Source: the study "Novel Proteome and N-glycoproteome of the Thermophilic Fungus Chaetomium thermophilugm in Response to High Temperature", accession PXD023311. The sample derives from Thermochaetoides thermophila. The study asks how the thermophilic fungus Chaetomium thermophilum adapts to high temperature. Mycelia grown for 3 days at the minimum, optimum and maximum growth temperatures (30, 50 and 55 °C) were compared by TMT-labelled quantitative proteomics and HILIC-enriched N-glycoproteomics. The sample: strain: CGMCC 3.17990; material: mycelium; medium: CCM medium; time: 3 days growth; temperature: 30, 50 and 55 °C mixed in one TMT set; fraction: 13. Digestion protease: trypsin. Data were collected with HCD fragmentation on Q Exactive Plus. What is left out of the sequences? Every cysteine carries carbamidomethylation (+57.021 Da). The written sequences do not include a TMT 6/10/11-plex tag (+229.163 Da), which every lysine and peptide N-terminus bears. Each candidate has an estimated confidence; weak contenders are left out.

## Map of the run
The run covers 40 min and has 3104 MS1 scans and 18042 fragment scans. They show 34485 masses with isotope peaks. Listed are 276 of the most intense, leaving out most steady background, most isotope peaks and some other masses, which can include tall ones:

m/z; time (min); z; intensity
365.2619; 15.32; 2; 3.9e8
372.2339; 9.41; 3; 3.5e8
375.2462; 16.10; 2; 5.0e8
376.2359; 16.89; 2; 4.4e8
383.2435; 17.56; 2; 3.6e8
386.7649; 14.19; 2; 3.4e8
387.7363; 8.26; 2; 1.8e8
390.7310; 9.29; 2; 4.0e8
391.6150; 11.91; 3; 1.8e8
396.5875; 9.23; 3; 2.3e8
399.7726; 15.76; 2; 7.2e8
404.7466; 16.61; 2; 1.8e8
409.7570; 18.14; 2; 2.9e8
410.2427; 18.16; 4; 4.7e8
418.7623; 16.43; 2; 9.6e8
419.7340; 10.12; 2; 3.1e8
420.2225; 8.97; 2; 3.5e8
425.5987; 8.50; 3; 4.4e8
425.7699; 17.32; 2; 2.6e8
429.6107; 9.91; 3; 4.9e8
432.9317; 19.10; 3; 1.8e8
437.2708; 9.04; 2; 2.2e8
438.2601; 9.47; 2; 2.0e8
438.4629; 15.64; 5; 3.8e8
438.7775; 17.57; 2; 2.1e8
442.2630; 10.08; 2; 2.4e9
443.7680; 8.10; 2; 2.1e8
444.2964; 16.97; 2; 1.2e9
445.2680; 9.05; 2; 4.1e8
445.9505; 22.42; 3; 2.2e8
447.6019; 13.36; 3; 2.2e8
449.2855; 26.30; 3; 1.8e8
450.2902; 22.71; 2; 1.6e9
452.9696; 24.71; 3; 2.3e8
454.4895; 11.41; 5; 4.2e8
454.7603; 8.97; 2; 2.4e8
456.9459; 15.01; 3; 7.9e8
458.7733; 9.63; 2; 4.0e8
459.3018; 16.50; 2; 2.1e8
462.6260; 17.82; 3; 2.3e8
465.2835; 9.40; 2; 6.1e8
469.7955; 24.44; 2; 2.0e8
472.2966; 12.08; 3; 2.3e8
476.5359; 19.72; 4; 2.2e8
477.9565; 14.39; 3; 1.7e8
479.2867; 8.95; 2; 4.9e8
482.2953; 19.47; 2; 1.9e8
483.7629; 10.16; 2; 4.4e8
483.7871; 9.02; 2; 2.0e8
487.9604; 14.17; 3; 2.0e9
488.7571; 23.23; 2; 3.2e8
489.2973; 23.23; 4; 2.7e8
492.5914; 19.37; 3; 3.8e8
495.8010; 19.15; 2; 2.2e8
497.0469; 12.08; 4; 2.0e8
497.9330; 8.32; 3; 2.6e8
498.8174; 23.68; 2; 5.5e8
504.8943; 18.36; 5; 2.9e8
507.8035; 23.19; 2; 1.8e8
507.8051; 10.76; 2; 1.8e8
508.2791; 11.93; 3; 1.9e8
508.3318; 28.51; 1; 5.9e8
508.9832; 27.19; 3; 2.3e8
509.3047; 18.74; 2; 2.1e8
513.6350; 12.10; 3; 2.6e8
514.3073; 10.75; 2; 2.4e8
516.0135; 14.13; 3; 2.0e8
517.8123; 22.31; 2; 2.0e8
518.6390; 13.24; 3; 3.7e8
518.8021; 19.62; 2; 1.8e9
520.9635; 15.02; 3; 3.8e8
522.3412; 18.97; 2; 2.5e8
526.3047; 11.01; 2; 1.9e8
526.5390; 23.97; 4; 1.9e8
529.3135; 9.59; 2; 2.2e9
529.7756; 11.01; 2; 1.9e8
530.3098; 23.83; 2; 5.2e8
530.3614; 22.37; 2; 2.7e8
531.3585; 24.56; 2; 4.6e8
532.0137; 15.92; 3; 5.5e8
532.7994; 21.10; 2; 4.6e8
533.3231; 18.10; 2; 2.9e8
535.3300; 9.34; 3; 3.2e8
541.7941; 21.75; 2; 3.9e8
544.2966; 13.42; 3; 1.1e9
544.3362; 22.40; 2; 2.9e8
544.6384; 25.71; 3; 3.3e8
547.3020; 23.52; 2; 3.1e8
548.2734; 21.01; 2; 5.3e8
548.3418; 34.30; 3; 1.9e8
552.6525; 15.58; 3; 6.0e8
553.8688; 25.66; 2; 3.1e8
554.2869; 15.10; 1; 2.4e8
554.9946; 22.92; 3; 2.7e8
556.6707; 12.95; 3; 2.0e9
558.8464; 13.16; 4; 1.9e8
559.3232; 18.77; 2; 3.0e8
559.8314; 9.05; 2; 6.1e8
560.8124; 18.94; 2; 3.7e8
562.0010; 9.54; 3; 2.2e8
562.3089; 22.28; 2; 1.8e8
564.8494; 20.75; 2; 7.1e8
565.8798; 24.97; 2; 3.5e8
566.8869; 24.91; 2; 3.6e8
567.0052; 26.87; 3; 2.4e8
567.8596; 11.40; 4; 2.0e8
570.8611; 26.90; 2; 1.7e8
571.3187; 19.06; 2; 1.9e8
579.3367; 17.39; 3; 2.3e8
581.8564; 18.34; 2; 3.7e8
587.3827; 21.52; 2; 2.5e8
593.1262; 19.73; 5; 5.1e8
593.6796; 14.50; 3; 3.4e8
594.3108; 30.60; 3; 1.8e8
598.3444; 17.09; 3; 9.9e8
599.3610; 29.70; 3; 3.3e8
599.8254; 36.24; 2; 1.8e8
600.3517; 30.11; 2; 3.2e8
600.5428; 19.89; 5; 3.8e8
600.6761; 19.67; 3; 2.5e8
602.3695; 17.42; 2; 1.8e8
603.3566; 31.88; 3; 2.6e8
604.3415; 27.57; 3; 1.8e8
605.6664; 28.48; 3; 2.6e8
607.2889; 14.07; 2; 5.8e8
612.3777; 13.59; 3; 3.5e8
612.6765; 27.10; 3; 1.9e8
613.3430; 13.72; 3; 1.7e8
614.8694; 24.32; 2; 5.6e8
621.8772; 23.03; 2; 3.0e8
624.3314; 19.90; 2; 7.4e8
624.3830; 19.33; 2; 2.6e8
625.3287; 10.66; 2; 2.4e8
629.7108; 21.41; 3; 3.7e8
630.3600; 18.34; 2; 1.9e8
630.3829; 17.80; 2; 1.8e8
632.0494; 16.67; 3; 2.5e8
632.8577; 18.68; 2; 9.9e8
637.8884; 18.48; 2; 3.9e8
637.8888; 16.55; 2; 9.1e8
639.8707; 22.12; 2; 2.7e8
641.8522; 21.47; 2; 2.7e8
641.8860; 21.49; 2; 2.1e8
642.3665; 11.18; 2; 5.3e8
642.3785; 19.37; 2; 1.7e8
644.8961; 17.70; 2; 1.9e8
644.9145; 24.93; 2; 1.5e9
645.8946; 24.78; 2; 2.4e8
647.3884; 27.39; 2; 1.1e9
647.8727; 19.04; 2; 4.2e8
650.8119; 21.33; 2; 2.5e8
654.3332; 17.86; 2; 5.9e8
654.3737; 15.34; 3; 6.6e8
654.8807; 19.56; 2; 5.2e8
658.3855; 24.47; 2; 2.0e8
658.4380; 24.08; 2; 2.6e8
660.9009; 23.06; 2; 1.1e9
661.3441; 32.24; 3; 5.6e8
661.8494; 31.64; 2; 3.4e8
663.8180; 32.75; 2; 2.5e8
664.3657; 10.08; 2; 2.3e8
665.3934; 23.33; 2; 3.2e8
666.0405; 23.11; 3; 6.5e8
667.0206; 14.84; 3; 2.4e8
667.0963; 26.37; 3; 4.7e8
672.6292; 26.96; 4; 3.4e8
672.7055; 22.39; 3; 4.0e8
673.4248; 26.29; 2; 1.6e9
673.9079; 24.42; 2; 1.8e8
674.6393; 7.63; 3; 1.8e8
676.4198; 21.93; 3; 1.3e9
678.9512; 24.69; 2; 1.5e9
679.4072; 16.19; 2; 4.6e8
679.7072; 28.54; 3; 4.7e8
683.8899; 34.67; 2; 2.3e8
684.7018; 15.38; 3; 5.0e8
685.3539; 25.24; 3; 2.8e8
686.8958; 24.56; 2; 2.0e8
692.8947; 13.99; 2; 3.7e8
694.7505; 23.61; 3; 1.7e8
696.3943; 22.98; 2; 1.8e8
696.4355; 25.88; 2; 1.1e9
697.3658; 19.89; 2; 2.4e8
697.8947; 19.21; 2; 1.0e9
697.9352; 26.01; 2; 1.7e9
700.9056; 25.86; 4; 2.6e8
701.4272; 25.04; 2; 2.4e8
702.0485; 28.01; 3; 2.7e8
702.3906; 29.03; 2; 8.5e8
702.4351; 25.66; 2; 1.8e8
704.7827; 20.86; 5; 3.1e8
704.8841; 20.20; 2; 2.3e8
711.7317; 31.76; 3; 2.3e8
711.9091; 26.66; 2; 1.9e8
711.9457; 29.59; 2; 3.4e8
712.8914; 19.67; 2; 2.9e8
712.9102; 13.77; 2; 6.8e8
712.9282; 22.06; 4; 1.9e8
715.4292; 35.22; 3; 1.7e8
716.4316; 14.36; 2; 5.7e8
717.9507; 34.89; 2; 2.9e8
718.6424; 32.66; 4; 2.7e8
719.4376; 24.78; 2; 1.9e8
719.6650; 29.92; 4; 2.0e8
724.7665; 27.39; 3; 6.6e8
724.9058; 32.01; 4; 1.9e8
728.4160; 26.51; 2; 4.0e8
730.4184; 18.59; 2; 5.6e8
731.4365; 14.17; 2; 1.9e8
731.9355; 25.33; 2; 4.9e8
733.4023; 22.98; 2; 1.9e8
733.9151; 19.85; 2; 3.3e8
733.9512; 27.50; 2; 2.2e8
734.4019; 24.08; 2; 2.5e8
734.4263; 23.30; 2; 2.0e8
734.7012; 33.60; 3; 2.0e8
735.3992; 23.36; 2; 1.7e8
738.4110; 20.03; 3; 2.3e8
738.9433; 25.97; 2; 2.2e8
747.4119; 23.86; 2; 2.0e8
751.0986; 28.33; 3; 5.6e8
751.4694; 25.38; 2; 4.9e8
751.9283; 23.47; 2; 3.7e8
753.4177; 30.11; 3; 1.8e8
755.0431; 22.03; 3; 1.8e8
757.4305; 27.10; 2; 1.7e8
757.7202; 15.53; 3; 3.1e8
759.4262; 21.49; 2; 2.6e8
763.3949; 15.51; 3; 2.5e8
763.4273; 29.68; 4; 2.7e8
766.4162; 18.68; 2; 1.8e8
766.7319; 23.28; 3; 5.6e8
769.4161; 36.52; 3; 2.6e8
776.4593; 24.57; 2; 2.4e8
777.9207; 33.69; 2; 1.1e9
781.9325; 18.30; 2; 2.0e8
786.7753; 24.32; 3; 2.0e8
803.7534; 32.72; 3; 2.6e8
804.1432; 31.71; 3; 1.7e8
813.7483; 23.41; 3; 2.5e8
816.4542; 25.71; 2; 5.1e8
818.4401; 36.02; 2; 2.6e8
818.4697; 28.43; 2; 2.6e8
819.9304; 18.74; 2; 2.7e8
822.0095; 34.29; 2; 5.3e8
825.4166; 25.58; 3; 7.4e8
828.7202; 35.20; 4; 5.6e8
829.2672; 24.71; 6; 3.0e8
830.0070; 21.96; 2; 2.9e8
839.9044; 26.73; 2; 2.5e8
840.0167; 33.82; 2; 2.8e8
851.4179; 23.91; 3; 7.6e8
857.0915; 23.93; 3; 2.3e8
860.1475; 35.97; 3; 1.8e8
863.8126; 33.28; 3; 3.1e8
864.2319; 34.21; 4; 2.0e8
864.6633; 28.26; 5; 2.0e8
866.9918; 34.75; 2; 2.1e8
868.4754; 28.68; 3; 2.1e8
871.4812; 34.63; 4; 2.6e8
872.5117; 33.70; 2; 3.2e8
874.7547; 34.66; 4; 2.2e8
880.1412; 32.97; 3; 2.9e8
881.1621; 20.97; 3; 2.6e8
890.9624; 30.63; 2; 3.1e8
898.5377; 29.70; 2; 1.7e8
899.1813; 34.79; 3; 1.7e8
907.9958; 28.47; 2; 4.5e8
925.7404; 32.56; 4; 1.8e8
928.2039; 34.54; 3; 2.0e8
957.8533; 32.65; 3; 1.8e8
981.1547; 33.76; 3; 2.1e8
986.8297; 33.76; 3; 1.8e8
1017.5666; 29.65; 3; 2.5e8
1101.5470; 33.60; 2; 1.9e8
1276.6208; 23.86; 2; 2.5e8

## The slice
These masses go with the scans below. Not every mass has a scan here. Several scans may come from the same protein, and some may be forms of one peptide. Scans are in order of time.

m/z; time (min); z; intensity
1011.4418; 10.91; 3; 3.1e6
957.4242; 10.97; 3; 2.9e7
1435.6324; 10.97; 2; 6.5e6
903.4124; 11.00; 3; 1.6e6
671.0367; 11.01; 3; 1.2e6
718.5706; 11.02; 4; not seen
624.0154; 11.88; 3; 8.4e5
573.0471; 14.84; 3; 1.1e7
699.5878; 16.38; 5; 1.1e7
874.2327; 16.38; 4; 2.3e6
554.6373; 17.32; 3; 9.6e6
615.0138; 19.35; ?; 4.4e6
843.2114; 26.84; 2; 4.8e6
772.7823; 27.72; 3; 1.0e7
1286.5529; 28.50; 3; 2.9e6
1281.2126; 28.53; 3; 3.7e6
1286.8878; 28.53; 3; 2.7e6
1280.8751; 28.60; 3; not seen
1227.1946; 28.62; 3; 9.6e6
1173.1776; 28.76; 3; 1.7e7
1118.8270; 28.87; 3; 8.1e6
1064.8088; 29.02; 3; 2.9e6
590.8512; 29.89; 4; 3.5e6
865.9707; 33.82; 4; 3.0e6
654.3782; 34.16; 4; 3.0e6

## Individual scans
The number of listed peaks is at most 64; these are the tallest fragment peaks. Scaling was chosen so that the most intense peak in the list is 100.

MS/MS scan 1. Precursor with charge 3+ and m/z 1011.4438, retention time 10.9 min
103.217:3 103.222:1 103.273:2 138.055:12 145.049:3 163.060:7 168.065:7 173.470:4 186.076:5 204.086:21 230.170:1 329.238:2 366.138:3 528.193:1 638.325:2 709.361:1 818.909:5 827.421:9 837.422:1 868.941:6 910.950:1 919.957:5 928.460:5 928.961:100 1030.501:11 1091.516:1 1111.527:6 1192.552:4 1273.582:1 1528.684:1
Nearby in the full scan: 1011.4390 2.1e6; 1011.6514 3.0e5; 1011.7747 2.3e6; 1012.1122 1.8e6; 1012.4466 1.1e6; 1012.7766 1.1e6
Peptide: VAN[Glycan:HexNAc2Hex6]SSEQAGSYVGR (confidence 90%)
From: Hydrolase-like protein (CTHT_0049390, G0SB94, Chaetomium thermophilum)
Matched peaks: 138.055 [HexNAc fragment], 168.065 [HexNAc-2H2O], 186.076 [HexNAc-H2O], 204.086 [HexNAc], 230.170 [cleaved tag], 329.238 [b1], 366.138 [HexHexNAc], 528.193 [Hex2HexNAc], 638.325 [y6], 709.361 [y7], 827.421 [Y0^2+], 837.422 [y8], 928.460 [b7-NH3], 928.961 [Y1^2+], 1030.501 [Y2^2+], 1111.527 [Y3^2+], 1192.552 [Y4^2+], 1273.582 [Y5^2+]

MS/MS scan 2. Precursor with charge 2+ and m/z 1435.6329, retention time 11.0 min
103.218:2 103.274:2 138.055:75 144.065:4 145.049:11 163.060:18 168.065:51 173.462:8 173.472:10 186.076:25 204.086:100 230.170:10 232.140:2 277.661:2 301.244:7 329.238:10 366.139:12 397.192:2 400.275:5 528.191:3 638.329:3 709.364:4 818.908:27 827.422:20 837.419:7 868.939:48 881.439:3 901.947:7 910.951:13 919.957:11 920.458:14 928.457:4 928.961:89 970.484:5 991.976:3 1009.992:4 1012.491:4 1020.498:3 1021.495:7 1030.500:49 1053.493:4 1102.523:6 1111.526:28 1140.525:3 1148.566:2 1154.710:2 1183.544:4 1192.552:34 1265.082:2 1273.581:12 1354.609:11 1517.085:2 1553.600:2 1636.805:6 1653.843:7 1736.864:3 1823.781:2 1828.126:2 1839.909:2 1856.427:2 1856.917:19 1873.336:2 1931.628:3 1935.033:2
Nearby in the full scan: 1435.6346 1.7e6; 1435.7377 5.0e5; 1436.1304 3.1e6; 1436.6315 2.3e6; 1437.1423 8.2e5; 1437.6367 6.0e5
Peptide: VAN[Glycan:HexNAc2Hex5]SSEQAGSYVGR (confidence 90%)
From: Hydrolase-like protein (CTHT_0049390, G0SB94, Chaetomium thermophilum)
Matched peaks: 138.055 [HexNAc fragment], 144.065 [HexNAc fragment], 168.065 [HexNAc-2H2O], 186.076 [HexNAc-H2O], 204.086 [HexNAc], 230.170 [cleaved tag], 232.140 [y2], 301.244 [a1], 329.238 [b1], 366.139 [HexHexNAc], 400.275 [b2], 528.191 [Hex2HexNAc], 638.329 [y6], 709.364 [y7], 827.422 [Y0^2+], 837.419 [y8], 928.457 [b7-NH3], 928.961 [Y1^2+], 1030.500 [Y2^2+], 1053.493 [y10], 1111.526 [Y3^2+], 1140.525 [y11], 1192.552 [Y4^2+], 1273.581 [Y5^2+], 1653.843 [Y0], 1856.917 [Y1]

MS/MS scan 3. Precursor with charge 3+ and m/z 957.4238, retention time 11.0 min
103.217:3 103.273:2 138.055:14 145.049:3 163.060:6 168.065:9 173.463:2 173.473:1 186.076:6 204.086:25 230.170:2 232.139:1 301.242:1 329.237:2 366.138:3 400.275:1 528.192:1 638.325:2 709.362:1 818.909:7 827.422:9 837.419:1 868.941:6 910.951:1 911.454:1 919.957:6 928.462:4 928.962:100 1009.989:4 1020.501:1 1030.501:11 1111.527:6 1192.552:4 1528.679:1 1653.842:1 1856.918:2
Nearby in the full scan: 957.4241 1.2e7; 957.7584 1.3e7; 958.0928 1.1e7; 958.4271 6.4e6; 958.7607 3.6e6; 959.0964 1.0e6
Peptide: VAN[Glycan:HexNAc2Hex5]SSEQAGSYVGR (confidence 90%)
From: Hydrolase-like protein (CTHT_0049390, G0SB94, Chaetomium thermophilum)
Matched peaks: 138.055 [HexNAc fragment], 168.065 [HexNAc-2H2O], 186.076 [HexNAc-H2O], 204.086 [HexNAc], 230.170 [cleaved tag], 232.139 [y2], 301.242 [a1], 329.237 [b1], 366.138 [HexHexNAc], 400.275 [b2], 528.192 [Hex2HexNAc], 638.325 [y6], 709.362 [y7], 827.422 [Y0^2+], 837.419 [y8], 928.462 [b7-NH3], 928.962 [Y1^2+], 1030.501 [Y2^2+], 1111.527 [Y3^2+], 1192.552 [Y4^2+], 1653.842 [Y0], 1856.918 [Y1]

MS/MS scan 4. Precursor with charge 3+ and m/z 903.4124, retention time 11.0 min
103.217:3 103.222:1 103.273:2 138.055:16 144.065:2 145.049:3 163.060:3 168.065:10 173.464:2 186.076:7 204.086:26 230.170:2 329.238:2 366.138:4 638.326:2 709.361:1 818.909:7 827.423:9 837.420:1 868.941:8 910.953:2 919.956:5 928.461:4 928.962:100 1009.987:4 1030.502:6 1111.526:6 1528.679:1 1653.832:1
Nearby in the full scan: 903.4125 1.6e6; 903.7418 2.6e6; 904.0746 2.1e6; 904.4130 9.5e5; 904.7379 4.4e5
Peptide: VAN[Glycan:HexNAc2Hex4]SSEQAGSYVGR (confidence 90%)
From: Hydrolase-like protein (CTHT_0049390, G0SB94, Chaetomium thermophilum)
Matched peaks: 138.055 [HexNAc fragment], 144.065 [HexNAc fragment], 168.065 [HexNAc-2H2O], 186.076 [HexNAc-H2O], 204.086 [HexNAc], 230.170 [cleaved tag], 329.238 [b1], 366.138 [HexHexNAc], 638.326 [y6], 709.361 [y7], 827.423 [Y0^2+], 837.420 [y8], 928.461 [b7-NH3], 928.962 [Y1^2+], 1030.502 [Y2^2+], 1111.526 [Y3^2+], 1653.832 [Y0]

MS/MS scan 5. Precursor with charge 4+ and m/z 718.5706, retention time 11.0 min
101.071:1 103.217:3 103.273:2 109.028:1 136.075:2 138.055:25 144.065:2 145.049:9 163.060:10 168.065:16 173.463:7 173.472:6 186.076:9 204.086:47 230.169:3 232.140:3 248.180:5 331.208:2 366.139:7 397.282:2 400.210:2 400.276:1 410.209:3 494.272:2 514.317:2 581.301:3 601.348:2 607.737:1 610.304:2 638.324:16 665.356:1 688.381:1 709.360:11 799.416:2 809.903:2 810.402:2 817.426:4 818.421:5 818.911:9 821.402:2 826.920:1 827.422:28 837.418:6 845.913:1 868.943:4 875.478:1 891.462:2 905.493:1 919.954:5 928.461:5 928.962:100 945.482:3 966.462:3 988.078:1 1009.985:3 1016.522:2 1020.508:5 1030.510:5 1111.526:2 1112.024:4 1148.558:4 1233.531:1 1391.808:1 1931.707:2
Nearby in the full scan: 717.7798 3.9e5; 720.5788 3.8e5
Peptide: VAN[Glycan:HexNAc2Hex5]SSEQAGSYVGR isolated at M+1 (confidence 90%)
From: Hydrolase-like protein (CTHT_0049390, G0SB94, Chaetomium thermophilum)
Matched peaks: 101.071 [imm(Q)], 136.075 [imm(Y)], 138.055 [HexNAc fragment], 144.065 [HexNAc fragment], 168.065 [HexNAc-2H2O], 186.076 [HexNAc-H2O], 204.086 [HexNAc], 230.169 [cleaved tag], 232.140 [y2], 331.208 [y3], 366.139 [HexHexNAc], 400.276 [b2], 410.209 [y8-H2O^2+], 494.272 [y4], 514.317 [b3], 581.301 [y5], 601.348 [b4], 638.324 [y6], 688.381 [b5], 709.360 [y7], 799.416 [b6-H2O], 817.426 [b6], 827.422 [Y0^2+], 837.418 [y8], 928.461 [b7-NH3], 928.962 [Y1^2+], 945.482 [b7], 966.462 [y9], 1016.522 [b8], 1111.526 [Y3^2+], 1112.024 [Y3^2+ M+1]

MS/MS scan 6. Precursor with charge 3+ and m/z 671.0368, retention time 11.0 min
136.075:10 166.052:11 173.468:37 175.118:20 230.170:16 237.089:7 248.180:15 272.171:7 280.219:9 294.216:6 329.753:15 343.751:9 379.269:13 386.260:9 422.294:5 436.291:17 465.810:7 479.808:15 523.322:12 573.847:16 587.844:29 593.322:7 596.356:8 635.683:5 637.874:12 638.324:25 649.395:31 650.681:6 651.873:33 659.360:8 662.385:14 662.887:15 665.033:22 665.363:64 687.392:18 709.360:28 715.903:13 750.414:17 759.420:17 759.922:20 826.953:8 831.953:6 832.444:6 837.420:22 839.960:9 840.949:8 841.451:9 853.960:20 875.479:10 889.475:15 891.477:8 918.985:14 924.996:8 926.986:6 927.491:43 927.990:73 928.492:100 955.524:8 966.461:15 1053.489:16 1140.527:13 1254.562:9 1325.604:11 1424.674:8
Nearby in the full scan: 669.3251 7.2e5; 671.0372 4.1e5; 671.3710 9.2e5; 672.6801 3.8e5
Peptide: KVANSSEQAGSYVGR (confidence 99%)
From: Hydrolase-like protein (CTHT_0049390, G0SB94, Chaetomium thermophilum)
Matched peaks: 136.075 [imm(Y)], 175.118 [y1], 230.170 [cleaved tag], 294.216 [b1^2+], 343.751 [b2^2+], 379.269 [b3^2+], 436.291 [b4^2+], 479.808 [b5^2+], 523.322 [b6^2+], 587.844 [b7^2+], 638.324 [y6], 651.873 [b8^2+], 665.033 [p-H2O^3+], 665.363 [p-NH3^3+], 687.392 [b9^2+], 709.360 [y7], 715.903 [b10^2+], 750.414 [b11-H2O^2+], 759.420 [b11^2+], 759.922 [b11^2+ M+1], 837.420 [y8], 840.949 [b12^2+], 841.451 [b12^2+ M+1], 966.461 [y9], 1053.489 [y10], 1140.527 [y11], 1254.562 [y12], 1325.604 [y13], 1424.674 [y14]

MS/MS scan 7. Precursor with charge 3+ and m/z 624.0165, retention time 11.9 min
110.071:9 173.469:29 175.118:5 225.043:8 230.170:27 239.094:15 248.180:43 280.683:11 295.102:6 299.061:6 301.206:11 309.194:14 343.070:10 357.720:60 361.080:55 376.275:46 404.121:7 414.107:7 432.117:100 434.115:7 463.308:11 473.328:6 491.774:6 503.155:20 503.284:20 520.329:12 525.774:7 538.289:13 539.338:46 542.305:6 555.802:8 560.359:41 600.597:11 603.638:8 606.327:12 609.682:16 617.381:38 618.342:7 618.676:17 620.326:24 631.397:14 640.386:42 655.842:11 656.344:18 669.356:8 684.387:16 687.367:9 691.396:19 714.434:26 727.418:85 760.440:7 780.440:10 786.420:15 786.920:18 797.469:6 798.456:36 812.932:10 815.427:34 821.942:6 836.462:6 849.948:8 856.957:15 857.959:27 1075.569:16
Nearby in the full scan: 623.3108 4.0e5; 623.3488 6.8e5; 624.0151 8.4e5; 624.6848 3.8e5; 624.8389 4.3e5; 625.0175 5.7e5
Peptide: RPWQGQQEAPSK (confidence 99%)
From: Galactose-1-phosphate uridylyltransferase (CTHT_0036240, G0S7B3, Chaetomium thermophilum)
Matched peaks: 230.170 [cleaved tag], 280.683 [y3^2+], 376.275 [y1], 463.308 [y2], 491.774 [b6^2+], 555.802 [b7^2+], 560.359 [y3], 618.342 [p-NH3^3+], 620.326 [b8^2+], 631.397 [y4], 655.842 [b9^2+], 760.440 [y5], 780.440 [b4-NH3], 797.469 [b4]

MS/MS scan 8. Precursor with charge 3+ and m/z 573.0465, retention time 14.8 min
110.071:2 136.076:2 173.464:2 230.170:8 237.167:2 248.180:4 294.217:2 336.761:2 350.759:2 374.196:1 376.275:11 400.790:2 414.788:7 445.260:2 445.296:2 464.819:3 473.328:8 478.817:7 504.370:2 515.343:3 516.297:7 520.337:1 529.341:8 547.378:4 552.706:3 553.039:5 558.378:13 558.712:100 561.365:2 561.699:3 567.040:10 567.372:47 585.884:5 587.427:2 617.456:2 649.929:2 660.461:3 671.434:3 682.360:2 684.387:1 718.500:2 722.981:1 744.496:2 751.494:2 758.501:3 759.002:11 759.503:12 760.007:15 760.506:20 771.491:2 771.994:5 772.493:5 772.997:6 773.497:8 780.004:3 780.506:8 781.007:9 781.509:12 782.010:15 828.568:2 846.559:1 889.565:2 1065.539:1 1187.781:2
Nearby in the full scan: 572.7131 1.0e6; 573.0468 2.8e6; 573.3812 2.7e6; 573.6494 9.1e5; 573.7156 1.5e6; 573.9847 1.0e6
Peptide: no reliable match

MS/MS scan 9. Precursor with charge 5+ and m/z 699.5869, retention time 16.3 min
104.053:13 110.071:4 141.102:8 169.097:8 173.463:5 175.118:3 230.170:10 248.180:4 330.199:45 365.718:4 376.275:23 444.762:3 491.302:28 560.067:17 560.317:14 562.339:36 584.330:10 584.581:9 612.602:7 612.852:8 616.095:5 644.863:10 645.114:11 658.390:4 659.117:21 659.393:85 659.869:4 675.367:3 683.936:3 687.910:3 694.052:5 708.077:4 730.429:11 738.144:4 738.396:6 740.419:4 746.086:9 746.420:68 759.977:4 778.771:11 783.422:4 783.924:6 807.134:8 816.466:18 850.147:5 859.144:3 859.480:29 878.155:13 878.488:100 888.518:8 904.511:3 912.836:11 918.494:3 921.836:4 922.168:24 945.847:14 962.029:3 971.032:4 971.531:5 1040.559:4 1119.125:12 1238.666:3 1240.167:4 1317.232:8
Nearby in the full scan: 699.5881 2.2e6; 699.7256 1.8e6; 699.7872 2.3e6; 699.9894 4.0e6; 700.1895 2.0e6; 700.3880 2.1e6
Peptide: GKEDEKPTRPPAQDPLEGMAPADK (confidence 99%)
From: NOT2/NOT3/NOT5 C-terminal domain-containing protein (CTHT_0033050, G0S5I2, Chaetomium thermophilum)
Matched peaks: 104.053 [imm(M)], 141.102 [int. PA-CO], 169.097 [int. PA], 230.170 [cleaved tag], 330.199 [y4^2+], 365.718 [y5^2+], 376.275 [y1], 444.762 [b4^2+], 491.302 [y2], 562.339 [y3], 659.393 [y4], 687.910 [b6^2+], 708.077 [b13^3+], 730.429 [y5], 746.420 [b14^3+], 778.771 [b15^3+], 816.466 [b16^3+], 859.480 [b17^3+], 878.488 [b18^3+], 888.518 [b4], 918.494 [y7], 922.168 [b19^3+], 945.847 [b20^3+], 1119.125 [b14^2+], 1317.232 [b18^2+]

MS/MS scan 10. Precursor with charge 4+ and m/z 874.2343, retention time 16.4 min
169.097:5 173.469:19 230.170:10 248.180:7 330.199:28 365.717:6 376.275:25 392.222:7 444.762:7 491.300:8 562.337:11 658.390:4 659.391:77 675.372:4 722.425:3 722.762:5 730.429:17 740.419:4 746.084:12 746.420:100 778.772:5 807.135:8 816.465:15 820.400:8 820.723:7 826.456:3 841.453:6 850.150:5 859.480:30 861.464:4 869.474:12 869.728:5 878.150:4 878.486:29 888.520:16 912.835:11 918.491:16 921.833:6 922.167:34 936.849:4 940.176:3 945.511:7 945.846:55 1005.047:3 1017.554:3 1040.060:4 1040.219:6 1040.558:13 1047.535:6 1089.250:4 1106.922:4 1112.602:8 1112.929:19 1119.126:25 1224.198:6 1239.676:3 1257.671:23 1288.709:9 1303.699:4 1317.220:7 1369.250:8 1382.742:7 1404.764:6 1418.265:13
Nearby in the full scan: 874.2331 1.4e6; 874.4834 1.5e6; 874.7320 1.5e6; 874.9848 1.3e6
The same neutral mass as scan 9, in a different charge state and at about the same time. Recurring here: that scan's y1, y2, y3, y4, y4^2+, y5, y5^2+ and y7.
Peptide: GKEDEKPTRPPAQDPLEGMAPADK (confidence 98%)
From: NOT2/NOT3/NOT5 C-terminal domain-containing protein (CTHT_0033050, G0S5I2, Chaetomium thermophilum)
Matched peaks: 169.097 [int. PA], 230.170 [cleaved tag], 330.199 [y4^2+], 365.717 [y5^2+], 376.275 [y1], 444.762 [b4^2+], 491.300 [y2], 562.337 [y3], 659.391 [y4], 730.429 [y5], 746.420 [b14^3+], 778.772 [b15^3+], 816.465 [b16^3+], 826.456 [y19^3+], 859.480 [b17^3+], 861.464 [y6], 869.474 [y20^3+], 869.728 [p-H2O^4+], 878.486 [b18^3+], 888.520 [b4], 918.491 [y7], 922.167 [b19^3+], 945.846 [b20^3+], 1017.554 [b5], 1040.219 [b23^3+], 1040.558 [b23^3+ M+1], 1047.535 [y8], 1119.126 [b14^2+], 1224.198 [b16^2+], 1257.671 [y10], 1288.709 [b17^2+], 1303.699 [y20^2+], 1317.220 [b18^2+], 1382.742 [b19^2+], 1418.265 [b20^2+]

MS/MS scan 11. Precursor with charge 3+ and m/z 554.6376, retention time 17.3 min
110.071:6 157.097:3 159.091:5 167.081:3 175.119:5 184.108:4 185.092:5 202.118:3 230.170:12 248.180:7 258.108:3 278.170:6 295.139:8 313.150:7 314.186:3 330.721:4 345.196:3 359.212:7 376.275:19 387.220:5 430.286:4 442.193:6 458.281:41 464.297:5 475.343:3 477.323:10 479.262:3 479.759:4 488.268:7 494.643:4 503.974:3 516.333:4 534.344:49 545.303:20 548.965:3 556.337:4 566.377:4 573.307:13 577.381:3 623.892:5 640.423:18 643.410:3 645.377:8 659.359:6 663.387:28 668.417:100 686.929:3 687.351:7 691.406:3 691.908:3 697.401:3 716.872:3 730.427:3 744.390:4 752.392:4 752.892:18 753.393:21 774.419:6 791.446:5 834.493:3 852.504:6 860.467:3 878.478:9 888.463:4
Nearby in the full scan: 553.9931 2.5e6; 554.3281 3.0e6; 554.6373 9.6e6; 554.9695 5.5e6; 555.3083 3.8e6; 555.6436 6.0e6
Peptide: DLDNWEQKR (confidence 98%)
From: Cytochrome c oxidase assembly protein COX16, mitochondrial (CTHT_0014460, G0S1Q7, Chaetomium thermophilum)
Matched peaks: 159.091 [imm(W)], 175.119 [y1], 230.170 [cleaved tag], 330.721 [y3^2+], 345.196 [b1], 430.286 [a2], 458.281 [b2], 545.303 [y6^2+], 548.965 [p-NH3^3+], 573.307 [b3], 643.410 [y3-NH3], 659.359 [y8^2+], 687.351 [b4], 744.390 [b8^2+]

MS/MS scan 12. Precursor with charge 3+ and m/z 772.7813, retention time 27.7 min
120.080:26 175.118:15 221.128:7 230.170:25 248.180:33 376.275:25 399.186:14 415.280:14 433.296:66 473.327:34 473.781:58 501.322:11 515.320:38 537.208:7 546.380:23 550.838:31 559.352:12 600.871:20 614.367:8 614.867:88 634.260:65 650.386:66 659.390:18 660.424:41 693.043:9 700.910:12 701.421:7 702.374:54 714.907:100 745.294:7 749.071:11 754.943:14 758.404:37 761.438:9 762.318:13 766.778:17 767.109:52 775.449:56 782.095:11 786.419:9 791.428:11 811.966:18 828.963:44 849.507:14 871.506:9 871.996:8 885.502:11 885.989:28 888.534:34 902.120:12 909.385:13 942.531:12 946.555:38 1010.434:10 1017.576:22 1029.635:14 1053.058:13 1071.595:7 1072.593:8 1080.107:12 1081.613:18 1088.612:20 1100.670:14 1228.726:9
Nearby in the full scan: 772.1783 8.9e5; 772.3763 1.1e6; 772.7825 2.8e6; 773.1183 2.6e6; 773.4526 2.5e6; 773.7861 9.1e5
Peptide: KLEAEAQAELDNLGK (confidence 99%)
From: Helix-turn-helix domain-containing protein (CTHT_0058760, G0SCY0, Chaetomium thermophilum)
Matched peaks: 230.170 [cleaved tag], 376.275 [y1], 415.280 [b3^2+], 433.296 [y2], 515.320 [b5^2+], 546.380 [y3], 550.838 [b6^2+], 614.867 [b7^2+], 650.386 [b8^2+], 660.424 [y4], 714.907 [b9^2+], 766.778 [p-H2O^3+], 767.109 [p-NH3^3+], 775.449 [y5], 828.963 [b11^2+], 871.506 [y6-NH3], 885.989 [b12^2+], 888.534 [y6], 942.531 [b13^2+], 1017.576 [y7], 1029.635 [b5], 1071.595 [y8-NH3], 1072.593 [y8-NH3 M+1], 1088.612 [y8], 1100.670 [b6], 1228.726 [b7]

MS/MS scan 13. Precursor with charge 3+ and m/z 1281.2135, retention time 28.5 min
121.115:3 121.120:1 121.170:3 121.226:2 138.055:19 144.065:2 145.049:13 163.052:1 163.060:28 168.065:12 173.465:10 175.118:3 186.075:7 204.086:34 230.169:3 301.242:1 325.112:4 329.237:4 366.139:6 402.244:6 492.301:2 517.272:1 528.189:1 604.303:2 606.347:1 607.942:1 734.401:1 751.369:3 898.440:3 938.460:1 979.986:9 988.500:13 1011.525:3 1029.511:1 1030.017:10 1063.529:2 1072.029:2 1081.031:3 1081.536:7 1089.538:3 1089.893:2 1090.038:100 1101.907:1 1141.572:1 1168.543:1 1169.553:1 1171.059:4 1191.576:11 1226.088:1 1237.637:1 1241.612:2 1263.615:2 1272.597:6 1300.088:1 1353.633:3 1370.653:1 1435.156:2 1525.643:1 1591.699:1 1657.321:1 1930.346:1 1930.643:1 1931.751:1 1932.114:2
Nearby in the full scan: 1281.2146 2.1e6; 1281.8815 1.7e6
Peptide: VYN[Glycan:HexNAc2Hex9]ETELFFSDNLR isolated at M+1 (confidence 90%)
From: Hydrolase-like protein (CTHT_0049390, G0SB94, Chaetomium thermophilum)
Matched peaks: 138.055 [HexNAc fragment], 144.065 [HexNAc fragment], 168.065 [HexNAc-2H2O], 175.118 [y1], 186.075 [HexNAc-H2O], 204.086 [HexNAc], 230.169 [cleaved tag], 301.242 [a1], 329.237 [b1], 366.139 [HexHexNAc], 402.244 [y3], 492.301 [b2], 517.272 [y4], 528.189 [Hex2HexNAc], 604.303 [y5], 606.347 [b3], 751.369 [y6], 898.440 [y7], 988.500 [Y0^2+], 1011.525 [y8], 1090.038 [Y1^2+], 1191.576 [Y2^2+], 1241.612 [y10], 1272.597 [Y3^2+], 1353.633 [y11-NH3], 1370.653 [y11]

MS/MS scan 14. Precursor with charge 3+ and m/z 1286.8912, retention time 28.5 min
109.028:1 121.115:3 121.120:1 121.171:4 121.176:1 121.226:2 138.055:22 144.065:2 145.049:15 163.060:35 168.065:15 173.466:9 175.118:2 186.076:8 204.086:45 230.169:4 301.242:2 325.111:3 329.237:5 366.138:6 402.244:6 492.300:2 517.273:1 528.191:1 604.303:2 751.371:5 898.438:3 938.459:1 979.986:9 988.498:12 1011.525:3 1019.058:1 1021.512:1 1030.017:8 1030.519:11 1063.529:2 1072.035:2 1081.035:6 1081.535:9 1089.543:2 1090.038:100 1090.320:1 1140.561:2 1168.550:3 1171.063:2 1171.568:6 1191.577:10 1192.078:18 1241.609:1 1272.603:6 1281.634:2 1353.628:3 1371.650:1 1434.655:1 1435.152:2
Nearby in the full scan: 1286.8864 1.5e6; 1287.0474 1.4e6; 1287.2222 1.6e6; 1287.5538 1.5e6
Peptide: VYNETELFFSDNLR, glycosylated (about 1882 Da of glycan, composition uncertain), taking the precursor as the M+1 isotope peak (confidence 90%)
From: Hydrolase-like protein (CTHT_0049390, G0SB94, Chaetomium thermophilum)
Matched peaks: 138.055 [HexNAc fragment], 144.065 [HexNAc fragment], 168.065 [HexNAc-2H2O], 175.118 [y1], 186.076 [HexNAc-H2O], 204.086 [HexNAc], 230.169 [cleaved tag], 301.242 [a1], 329.237 [b1], 366.138 [HexHexNAc], 402.244 [y3], 492.300 [b2], 517.273 [y4], 528.191 [Hex2HexNAc], 604.303 [y5], 751.371 [y6], 898.438 [y7], 988.498 [Y0^2+], 1011.525 [y8], 1090.038 [Y1^2+], 1140.561 [y9], 1191.577 [Y2^2+], 1192.078 [Y2^2+ M+1], 1241.609 [y10], 1272.603 [Y3^2+], 1353.628 [y11-NH3], 1434.655 [Y5^2+], 1435.152 [Y5^2+ M+1]

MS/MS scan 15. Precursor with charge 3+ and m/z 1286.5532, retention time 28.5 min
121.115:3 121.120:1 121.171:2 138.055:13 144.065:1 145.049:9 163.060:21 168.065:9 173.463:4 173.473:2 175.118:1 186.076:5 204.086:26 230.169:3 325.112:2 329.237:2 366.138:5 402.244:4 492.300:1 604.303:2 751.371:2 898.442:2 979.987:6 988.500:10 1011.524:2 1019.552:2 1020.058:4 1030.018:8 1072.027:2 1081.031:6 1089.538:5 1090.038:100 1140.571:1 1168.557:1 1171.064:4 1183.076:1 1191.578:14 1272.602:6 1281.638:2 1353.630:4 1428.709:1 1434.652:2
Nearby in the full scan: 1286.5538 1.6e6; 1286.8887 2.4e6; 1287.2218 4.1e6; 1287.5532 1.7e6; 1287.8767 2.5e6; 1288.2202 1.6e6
Peptide: VYNETELFFSDNLR plus an N-glycan near 1882 Da; its composition is open (confidence 90%)
From: Hydrolase-like protein (CTHT_0049390, G0SB94, Chaetomium thermophilum)
Matched peaks: 138.055 [HexNAc fragment], 144.065 [HexNAc fragment], 168.065 [HexNAc-2H2O], 175.118 [y1], 186.076 [HexNAc-H2O], 204.086 [HexNAc], 230.169 [cleaved tag], 329.237 [b1], 366.138 [HexHexNAc], 402.244 [y3], 492.300 [b2], 604.303 [y5], 751.371 [y6], 898.442 [y7], 988.500 [Y0^2+], 1011.524 [y8], 1090.038 [Y1^2+], 1140.571 [y9], 1191.578 [Y2^2+], 1272.602 [Y3^2+], 1353.630 [y11-NH3], 1434.652 [Y5^2+]

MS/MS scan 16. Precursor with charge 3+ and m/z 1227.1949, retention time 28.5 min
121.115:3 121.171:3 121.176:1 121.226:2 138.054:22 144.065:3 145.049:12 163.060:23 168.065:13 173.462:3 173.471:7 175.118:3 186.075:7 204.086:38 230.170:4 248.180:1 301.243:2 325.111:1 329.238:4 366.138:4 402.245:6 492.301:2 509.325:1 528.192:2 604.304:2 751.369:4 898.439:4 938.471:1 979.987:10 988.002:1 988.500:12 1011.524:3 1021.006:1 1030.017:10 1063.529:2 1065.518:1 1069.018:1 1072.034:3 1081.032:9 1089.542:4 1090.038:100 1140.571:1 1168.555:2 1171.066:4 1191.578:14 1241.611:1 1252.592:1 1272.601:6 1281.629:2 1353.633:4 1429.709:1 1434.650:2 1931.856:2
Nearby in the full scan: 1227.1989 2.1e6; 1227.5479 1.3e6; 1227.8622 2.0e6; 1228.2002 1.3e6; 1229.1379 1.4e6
Peptide: VYN[Glycan:HexNAc2Hex8]ETELFFSDNLR isolated at M+1 (confidence 90%)
From: Hydrolase-like protein (CTHT_0049390, G0SB94, Chaetomium thermophilum)
Matched peaks: 138.054 [HexNAc fragment], 144.065 [HexNAc fragment], 168.065 [HexNAc-2H2O], 175.118 [y1], 186.075 [HexNAc-H2O], 204.086 [HexNAc], 230.170 [cleaved tag], 301.243 [a1], 329.238 [b1], 366.138 [HexHexNAc], 402.245 [y3], 492.301 [b2], 528.192 [Hex2HexNAc], 604.304 [y5], 751.369 [y6], 898.439 [y7], 988.500 [Y0^2+], 1011.524 [y8], 1090.038 [Y1^2+], 1140.571 [y9], 1191.578 [Y2^2+], 1241.611 [y10], 1272.601 [Y3^2+], 1353.633 [y11-NH3], 1434.650 [Y5^2+]

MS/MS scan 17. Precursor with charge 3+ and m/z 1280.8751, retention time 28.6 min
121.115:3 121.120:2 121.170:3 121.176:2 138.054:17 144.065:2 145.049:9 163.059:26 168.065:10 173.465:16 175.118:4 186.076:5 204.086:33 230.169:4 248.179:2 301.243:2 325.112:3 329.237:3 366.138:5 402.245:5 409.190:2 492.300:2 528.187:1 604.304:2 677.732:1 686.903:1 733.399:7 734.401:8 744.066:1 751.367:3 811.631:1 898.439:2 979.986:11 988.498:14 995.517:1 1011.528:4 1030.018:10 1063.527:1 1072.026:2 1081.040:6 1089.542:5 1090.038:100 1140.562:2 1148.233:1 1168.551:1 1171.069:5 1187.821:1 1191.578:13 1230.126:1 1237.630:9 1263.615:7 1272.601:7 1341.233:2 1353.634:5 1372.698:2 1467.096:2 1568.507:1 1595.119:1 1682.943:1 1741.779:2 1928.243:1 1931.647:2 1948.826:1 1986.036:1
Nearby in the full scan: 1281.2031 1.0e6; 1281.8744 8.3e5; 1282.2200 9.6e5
Peptide: VYN[Glycan:HexNAc2Hex9]ETELFFSDNLR (confidence 90%)
From: Hydrolase-like protein (CTHT_0049390, G0SB94, Chaetomium thermophilum)
Matched peaks: 138.054 [HexNAc fragment], 144.065 [HexNAc fragment], 168.065 [HexNAc-2H2O], 175.118 [y1], 186.076 [HexNAc-H2O], 204.086 [HexNAc], 230.169 [cleaved tag], 301.243 [a1], 329.237 [b1], 366.138 [HexHexNAc], 402.245 [y3], 492.300 [b2], 528.187 [Hex2HexNAc], 604.304 [y5], 751.367 [y6], 898.439 [y7], 988.498 [Y0^2+], 1011.528 [y8], 1090.038 [Y1^2+], 1140.562 [y9], 1191.578 [Y2^2+], 1272.601 [Y3^2+], 1353.634 [y11-NH3], 1372.698 [b9]

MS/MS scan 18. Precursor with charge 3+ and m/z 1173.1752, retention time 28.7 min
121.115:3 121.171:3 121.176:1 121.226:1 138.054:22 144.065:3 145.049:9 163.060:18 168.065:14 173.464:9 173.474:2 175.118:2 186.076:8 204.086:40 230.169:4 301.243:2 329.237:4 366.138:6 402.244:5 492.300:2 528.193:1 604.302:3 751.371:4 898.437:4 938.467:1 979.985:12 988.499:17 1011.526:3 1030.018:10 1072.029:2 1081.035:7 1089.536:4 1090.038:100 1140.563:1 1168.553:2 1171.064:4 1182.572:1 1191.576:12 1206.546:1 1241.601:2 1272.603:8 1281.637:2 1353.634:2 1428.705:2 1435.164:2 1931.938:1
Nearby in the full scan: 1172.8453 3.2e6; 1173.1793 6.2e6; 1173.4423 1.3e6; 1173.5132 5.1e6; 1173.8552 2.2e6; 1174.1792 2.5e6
Peptide: VYN[Glycan:HexNAc2Hex7]ETELFFSDNLR isolated at M+1 (confidence 90%)
From: Hydrolase-like protein (CTHT_0049390, G0SB94, Chaetomium thermophilum)
Matched peaks: 138.054 [HexNAc fragment], 144.065 [HexNAc fragment], 168.065 [HexNAc-2H2O], 175.118 [y1], 186.076 [HexNAc-H2O], 204.086 [HexNAc], 230.169 [cleaved tag], 301.243 [a1], 329.237 [b1], 366.138 [HexHexNAc], 402.244 [y3], 492.300 [b2], 528.193 [Hex2HexNAc], 604.302 [y5], 751.371 [y6], 898.437 [y7], 988.499 [Y0^2+], 1011.526 [y8], 1090.038 [Y1^2+], 1140.563 [y9], 1191.576 [Y2^2+], 1241.601 [y10], 1272.603 [Y3^2+], 1353.634 [y11-NH3]

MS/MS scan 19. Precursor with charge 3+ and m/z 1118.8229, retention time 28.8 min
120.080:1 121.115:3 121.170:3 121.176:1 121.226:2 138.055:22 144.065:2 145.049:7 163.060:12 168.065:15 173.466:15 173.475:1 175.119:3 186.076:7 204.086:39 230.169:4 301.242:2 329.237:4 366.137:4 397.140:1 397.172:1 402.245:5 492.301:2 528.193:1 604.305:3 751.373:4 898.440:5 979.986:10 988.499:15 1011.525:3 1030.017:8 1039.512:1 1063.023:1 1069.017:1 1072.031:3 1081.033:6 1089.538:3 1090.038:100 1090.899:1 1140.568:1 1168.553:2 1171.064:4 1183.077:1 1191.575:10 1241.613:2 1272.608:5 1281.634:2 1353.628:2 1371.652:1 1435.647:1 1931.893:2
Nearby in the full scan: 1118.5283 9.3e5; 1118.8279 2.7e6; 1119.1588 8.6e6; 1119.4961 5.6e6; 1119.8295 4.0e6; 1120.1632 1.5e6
Peptide: VYN[Glycan:HexNAc2Hex6]ETELFFSDNLR (confidence 90%)
From: Hydrolase-like protein (CTHT_0049390, G0SB94, Chaetomium thermophilum)
Matched peaks: 120.080 [imm(F)], 138.055 [HexNAc fragment], 144.065 [HexNAc fragment], 168.065 [HexNAc-2H2O], 175.119 [y1], 186.076 [HexNAc-H2O], 204.086 [HexNAc], 230.169 [cleaved tag], 301.242 [a1], 329.237 [b1], 366.137 [HexHexNAc], 402.245 [y3], 492.301 [b2], 528.193 [Hex2HexNAc], 604.305 [y5], 751.373 [y6], 898.440 [y7], 988.499 [Y0^2+], 1011.525 [y8], 1090.038 [Y1^2+], 1140.568 [y9], 1191.575 [Y2^2+], 1241.613 [y10], 1272.608 [Y3^2+], 1353.628 [y11-NH3]

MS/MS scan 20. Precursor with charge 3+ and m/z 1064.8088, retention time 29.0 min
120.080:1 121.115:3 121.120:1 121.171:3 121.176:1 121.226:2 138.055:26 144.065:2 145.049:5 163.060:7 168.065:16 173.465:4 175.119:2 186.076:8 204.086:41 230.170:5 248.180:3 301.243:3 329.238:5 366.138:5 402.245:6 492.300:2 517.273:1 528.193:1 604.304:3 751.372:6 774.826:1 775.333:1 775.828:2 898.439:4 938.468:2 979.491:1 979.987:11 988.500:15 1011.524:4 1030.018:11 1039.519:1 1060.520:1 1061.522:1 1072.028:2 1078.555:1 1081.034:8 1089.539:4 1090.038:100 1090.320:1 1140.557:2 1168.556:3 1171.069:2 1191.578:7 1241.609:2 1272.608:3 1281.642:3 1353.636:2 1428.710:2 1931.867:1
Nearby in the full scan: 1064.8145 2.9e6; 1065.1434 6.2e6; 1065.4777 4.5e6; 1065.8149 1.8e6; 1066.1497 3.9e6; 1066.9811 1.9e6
Peptide: VYN[Glycan:HexNAc2Hex5]ETELFFSDNLR (confidence 90%)
From: Hydrolase-like protein (CTHT_0049390, G0SB94, Chaetomium thermophilum)
Matched peaks: 120.080 [imm(F)], 138.055 [HexNAc fragment], 144.065 [HexNAc fragment], 168.065 [HexNAc-2H2O], 175.119 [y1], 186.076 [HexNAc-H2O], 204.086 [HexNAc], 230.170 [cleaved tag], 301.243 [a1], 329.238 [b1], 366.138 [HexHexNAc], 402.245 [y3], 492.300 [b2], 517.273 [y4], 528.193 [Hex2HexNAc], 604.304 [y5], 751.372 [y6], 898.439 [y7], 988.500 [Y0^2+], 1011.524 [y8], 1078.555 [b7], 1090.038 [Y1^2+], 1140.557 [y9], 1191.578 [Y2^2+], 1241.609 [y10], 1272.608 [Y3^2+], 1353.636 [y11-NH3]

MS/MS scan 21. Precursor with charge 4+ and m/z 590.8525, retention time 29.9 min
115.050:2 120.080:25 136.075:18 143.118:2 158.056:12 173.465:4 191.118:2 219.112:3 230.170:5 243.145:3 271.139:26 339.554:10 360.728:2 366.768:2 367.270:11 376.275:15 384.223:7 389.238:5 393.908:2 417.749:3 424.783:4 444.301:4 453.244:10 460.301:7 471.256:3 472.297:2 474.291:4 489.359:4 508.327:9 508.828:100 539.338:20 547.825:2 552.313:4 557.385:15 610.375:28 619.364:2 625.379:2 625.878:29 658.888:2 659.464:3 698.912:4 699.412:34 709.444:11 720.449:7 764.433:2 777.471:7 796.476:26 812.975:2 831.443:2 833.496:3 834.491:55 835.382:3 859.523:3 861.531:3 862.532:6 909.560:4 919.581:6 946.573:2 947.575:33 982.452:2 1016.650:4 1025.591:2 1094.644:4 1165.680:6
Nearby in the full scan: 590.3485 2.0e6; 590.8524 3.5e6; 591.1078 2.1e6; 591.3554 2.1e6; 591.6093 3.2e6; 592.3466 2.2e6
Peptide: no reliable match

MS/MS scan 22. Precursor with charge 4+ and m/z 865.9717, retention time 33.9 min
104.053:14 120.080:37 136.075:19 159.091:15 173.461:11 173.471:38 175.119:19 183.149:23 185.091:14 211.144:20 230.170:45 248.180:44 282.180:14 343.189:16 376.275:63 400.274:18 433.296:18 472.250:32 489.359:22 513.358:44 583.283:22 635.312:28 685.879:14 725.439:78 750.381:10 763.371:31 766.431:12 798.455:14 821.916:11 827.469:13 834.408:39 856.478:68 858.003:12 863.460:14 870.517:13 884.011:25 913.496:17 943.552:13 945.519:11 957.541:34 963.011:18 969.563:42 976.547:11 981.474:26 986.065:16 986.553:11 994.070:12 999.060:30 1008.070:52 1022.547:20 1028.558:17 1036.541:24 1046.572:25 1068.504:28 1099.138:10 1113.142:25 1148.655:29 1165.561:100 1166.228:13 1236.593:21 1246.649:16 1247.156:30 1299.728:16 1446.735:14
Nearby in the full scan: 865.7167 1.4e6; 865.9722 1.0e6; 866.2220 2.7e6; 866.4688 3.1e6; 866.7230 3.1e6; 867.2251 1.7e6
Peptide: GILPDMLPDDKLFTPIAPSFAQYPAER (confidence 99%)
From: Putative FAD binding protein (CTHT_0028840, G0S7U4, Chaetomium thermophilum)
Matched peaks: 104.053 [imm(M)], 120.080 [imm(F)], 136.075 [imm(Y)], 175.119 [y1], 183.149 [int. LP-CO], 185.091 [int. PS], 211.144 [int. LP], 230.170 [cleaved tag], 282.180 [int. PIA], 400.274 [b2], 472.250 [y4], 513.358 [b3], 583.283 [y10^2+], 635.312 [y5], 725.439 [b5], 763.371 [y6], 798.455 [int. PDDKL], 827.469 [b11^2+], 834.408 [y7], 856.478 [b6], 884.011 [b12^2+], 945.519 [int. PDDKLF], 957.541 [b13^2+], 969.563 [b7], 981.474 [y8], 999.060 [b14-H2O^2+], 1008.070 [b14^2+], 1068.504 [y9], 1113.142 [b16^2+], 1148.655 [b17^2+], 1165.561 [y10], 1236.593 [y11], 1246.649 [y20^2+], 1247.156 [y20^2+ M+1], 1446.735 [y13]

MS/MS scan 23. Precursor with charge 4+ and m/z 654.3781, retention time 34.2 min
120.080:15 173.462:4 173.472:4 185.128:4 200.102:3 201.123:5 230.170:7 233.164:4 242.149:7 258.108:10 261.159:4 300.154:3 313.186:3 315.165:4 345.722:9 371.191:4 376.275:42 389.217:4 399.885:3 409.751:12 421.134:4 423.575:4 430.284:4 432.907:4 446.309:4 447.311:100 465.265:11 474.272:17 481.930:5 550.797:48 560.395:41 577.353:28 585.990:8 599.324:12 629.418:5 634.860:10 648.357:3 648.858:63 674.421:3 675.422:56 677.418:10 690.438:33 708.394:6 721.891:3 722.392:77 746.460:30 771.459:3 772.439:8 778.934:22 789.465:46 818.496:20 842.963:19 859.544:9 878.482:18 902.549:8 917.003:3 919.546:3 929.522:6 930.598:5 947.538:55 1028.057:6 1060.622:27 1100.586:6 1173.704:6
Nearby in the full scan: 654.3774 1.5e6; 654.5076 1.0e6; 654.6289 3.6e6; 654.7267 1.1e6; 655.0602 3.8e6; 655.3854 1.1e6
Peptide: RVESLN[Deamidated]GNPVFIQALADLAK (confidence 95%)
From: Ferrochelatase (CTHT_0032910, G0S5G8, Chaetomium thermophilum)
Matched peaks: 120.080 [imm(F)], 185.128 [int. AL], 200.102 [int. QA], 201.123 [int. SL], 230.170 [cleaved tag], 233.164 [int. FI-CO], 242.149 [int. IQ], 261.159 [int. FI], 300.154 [int. LAD], 313.186 [int. IQA], 371.191 [int. ALAD], 376.275 [y1], 389.217 [int. FIQ], 447.311 [y2], 465.265 [b6^2+], 550.797 [b8^2+], 560.395 [y3], 599.324 [b9^2+], 648.858 [b10^2+], 675.422 [y4], 722.392 [b11^2+], 746.460 [y5], 778.934 [b12^2+], 842.963 [b13^2+], 859.544 [y6], 878.482 [b14^2+], 929.522 [b6], 1028.057 [b17^2+], 1100.586 [b8]

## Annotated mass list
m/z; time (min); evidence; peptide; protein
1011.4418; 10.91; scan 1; VAN[Glycan:HexNAc2Hex6]SSEQAGSYVGR; Hydrolase-like protein (G0SB94)
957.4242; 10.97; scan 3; VAN[Glycan:HexNAc2Hex5]SSEQAGSYVGR; Hydrolase-like protein (G0SB94)
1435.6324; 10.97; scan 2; VAN[Glycan:HexNAc2Hex5]SSEQAGSYVGR; Hydrolase-like protein (G0SB94)
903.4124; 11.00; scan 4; VAN[Glycan:HexNAc2Hex4]SSEQAGSYVGR; Hydrolase-like protein (G0SB94)
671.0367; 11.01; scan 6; KVANSSEQAGSYVGR; Hydrolase-like protein (G0SB94)
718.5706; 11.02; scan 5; VAN[Glycan:HexNAc2Hex5]SSEQAGSYVGR isolated at M+1; Hydrolase-like protein (G0SB94)
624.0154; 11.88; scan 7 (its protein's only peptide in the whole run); RPWQGQQEAPSK; Galactose-1-phosphate uridylyltransferase (G0S7B3) (rests on one peptide)
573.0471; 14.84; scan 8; unassigned; -
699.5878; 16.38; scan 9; GKEDEKPTRPPAQDPLEGMAPADK; NOT2/NOT3/NOT5 C-terminal domain-containing protein (G0S5I2)
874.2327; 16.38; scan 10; GKEDEKPTRPPAQDPLEGMAPADK; NOT2/NOT3/NOT5 C-terminal domain-containing protein (G0S5I2)
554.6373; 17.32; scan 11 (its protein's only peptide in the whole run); DLDNWEQKR; Cytochrome c oxidase assembly protein COX16, mitochondrial (G0S1Q7) (rests on one peptide)
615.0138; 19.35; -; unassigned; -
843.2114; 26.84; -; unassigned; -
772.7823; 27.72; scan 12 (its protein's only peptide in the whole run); KLEAEAQAELDNLGK; Helix-turn-helix domain-containing protein (G0SCY0) (rests on one peptide)
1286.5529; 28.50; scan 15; VYNETELFFSDNLR, glycosylated (about 1882 Da of glycan, composition uncertain); Hydrolase-like protein (G0SB94)
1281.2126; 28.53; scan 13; VYN[Glycan:HexNAc2Hex9]ETELFFSDNLR isolated at M+1; Hydrolase-like protein (G0SB94)
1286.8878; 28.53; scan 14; VYNETELFFSDNLR carrying about 1882 Da of N-glycan of unsettled composition, taking the precursor as the M+1 isotope peak; Hydrolase-like protein (G0SB94)
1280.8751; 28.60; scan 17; VYN[Glycan:HexNAc2Hex9]ETELFFSDNLR; Hydrolase-like protein (G0SB94)
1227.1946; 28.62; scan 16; VYN[Glycan:HexNAc2Hex8]ETELFFSDNLR isolated at M+1; Hydrolase-like protein (G0SB94)
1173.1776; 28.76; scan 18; VYN[Glycan:HexNAc2Hex7]ETELFFSDNLR isolated at M+1; Hydrolase-like protein (G0SB94)
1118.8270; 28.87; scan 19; VYN[Glycan:HexNAc2Hex6]ETELFFSDNLR; Hydrolase-like protein (G0SB94)
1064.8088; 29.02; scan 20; VYN[Glycan:HexNAc2Hex5]ETELFFSDNLR; Hydrolase-like protein (G0SB94)
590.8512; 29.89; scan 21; unassigned; -
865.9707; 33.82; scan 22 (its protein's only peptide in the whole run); GILPDMLPDDKLFTPIAPSFAQYPAER; Putative FAD binding protein (G0S7U4) (rests on one peptide)
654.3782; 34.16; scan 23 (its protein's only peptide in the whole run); RVESLN[Deamidated]GNPVFIQALADLAK; Ferrochelatase (G0S5G8) (rests on one peptide)

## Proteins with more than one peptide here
- Scans 1, 2, 3, 4, 5, 6, 13, 14, 15, 16, 17, 18, 19 and 20: 3 peptides of Hydrolase-like protein (CTHT_0049390, G0SB94, Chaetomium thermophilum). These scans cover residues 81-94 and 140-154 of its 897 residues.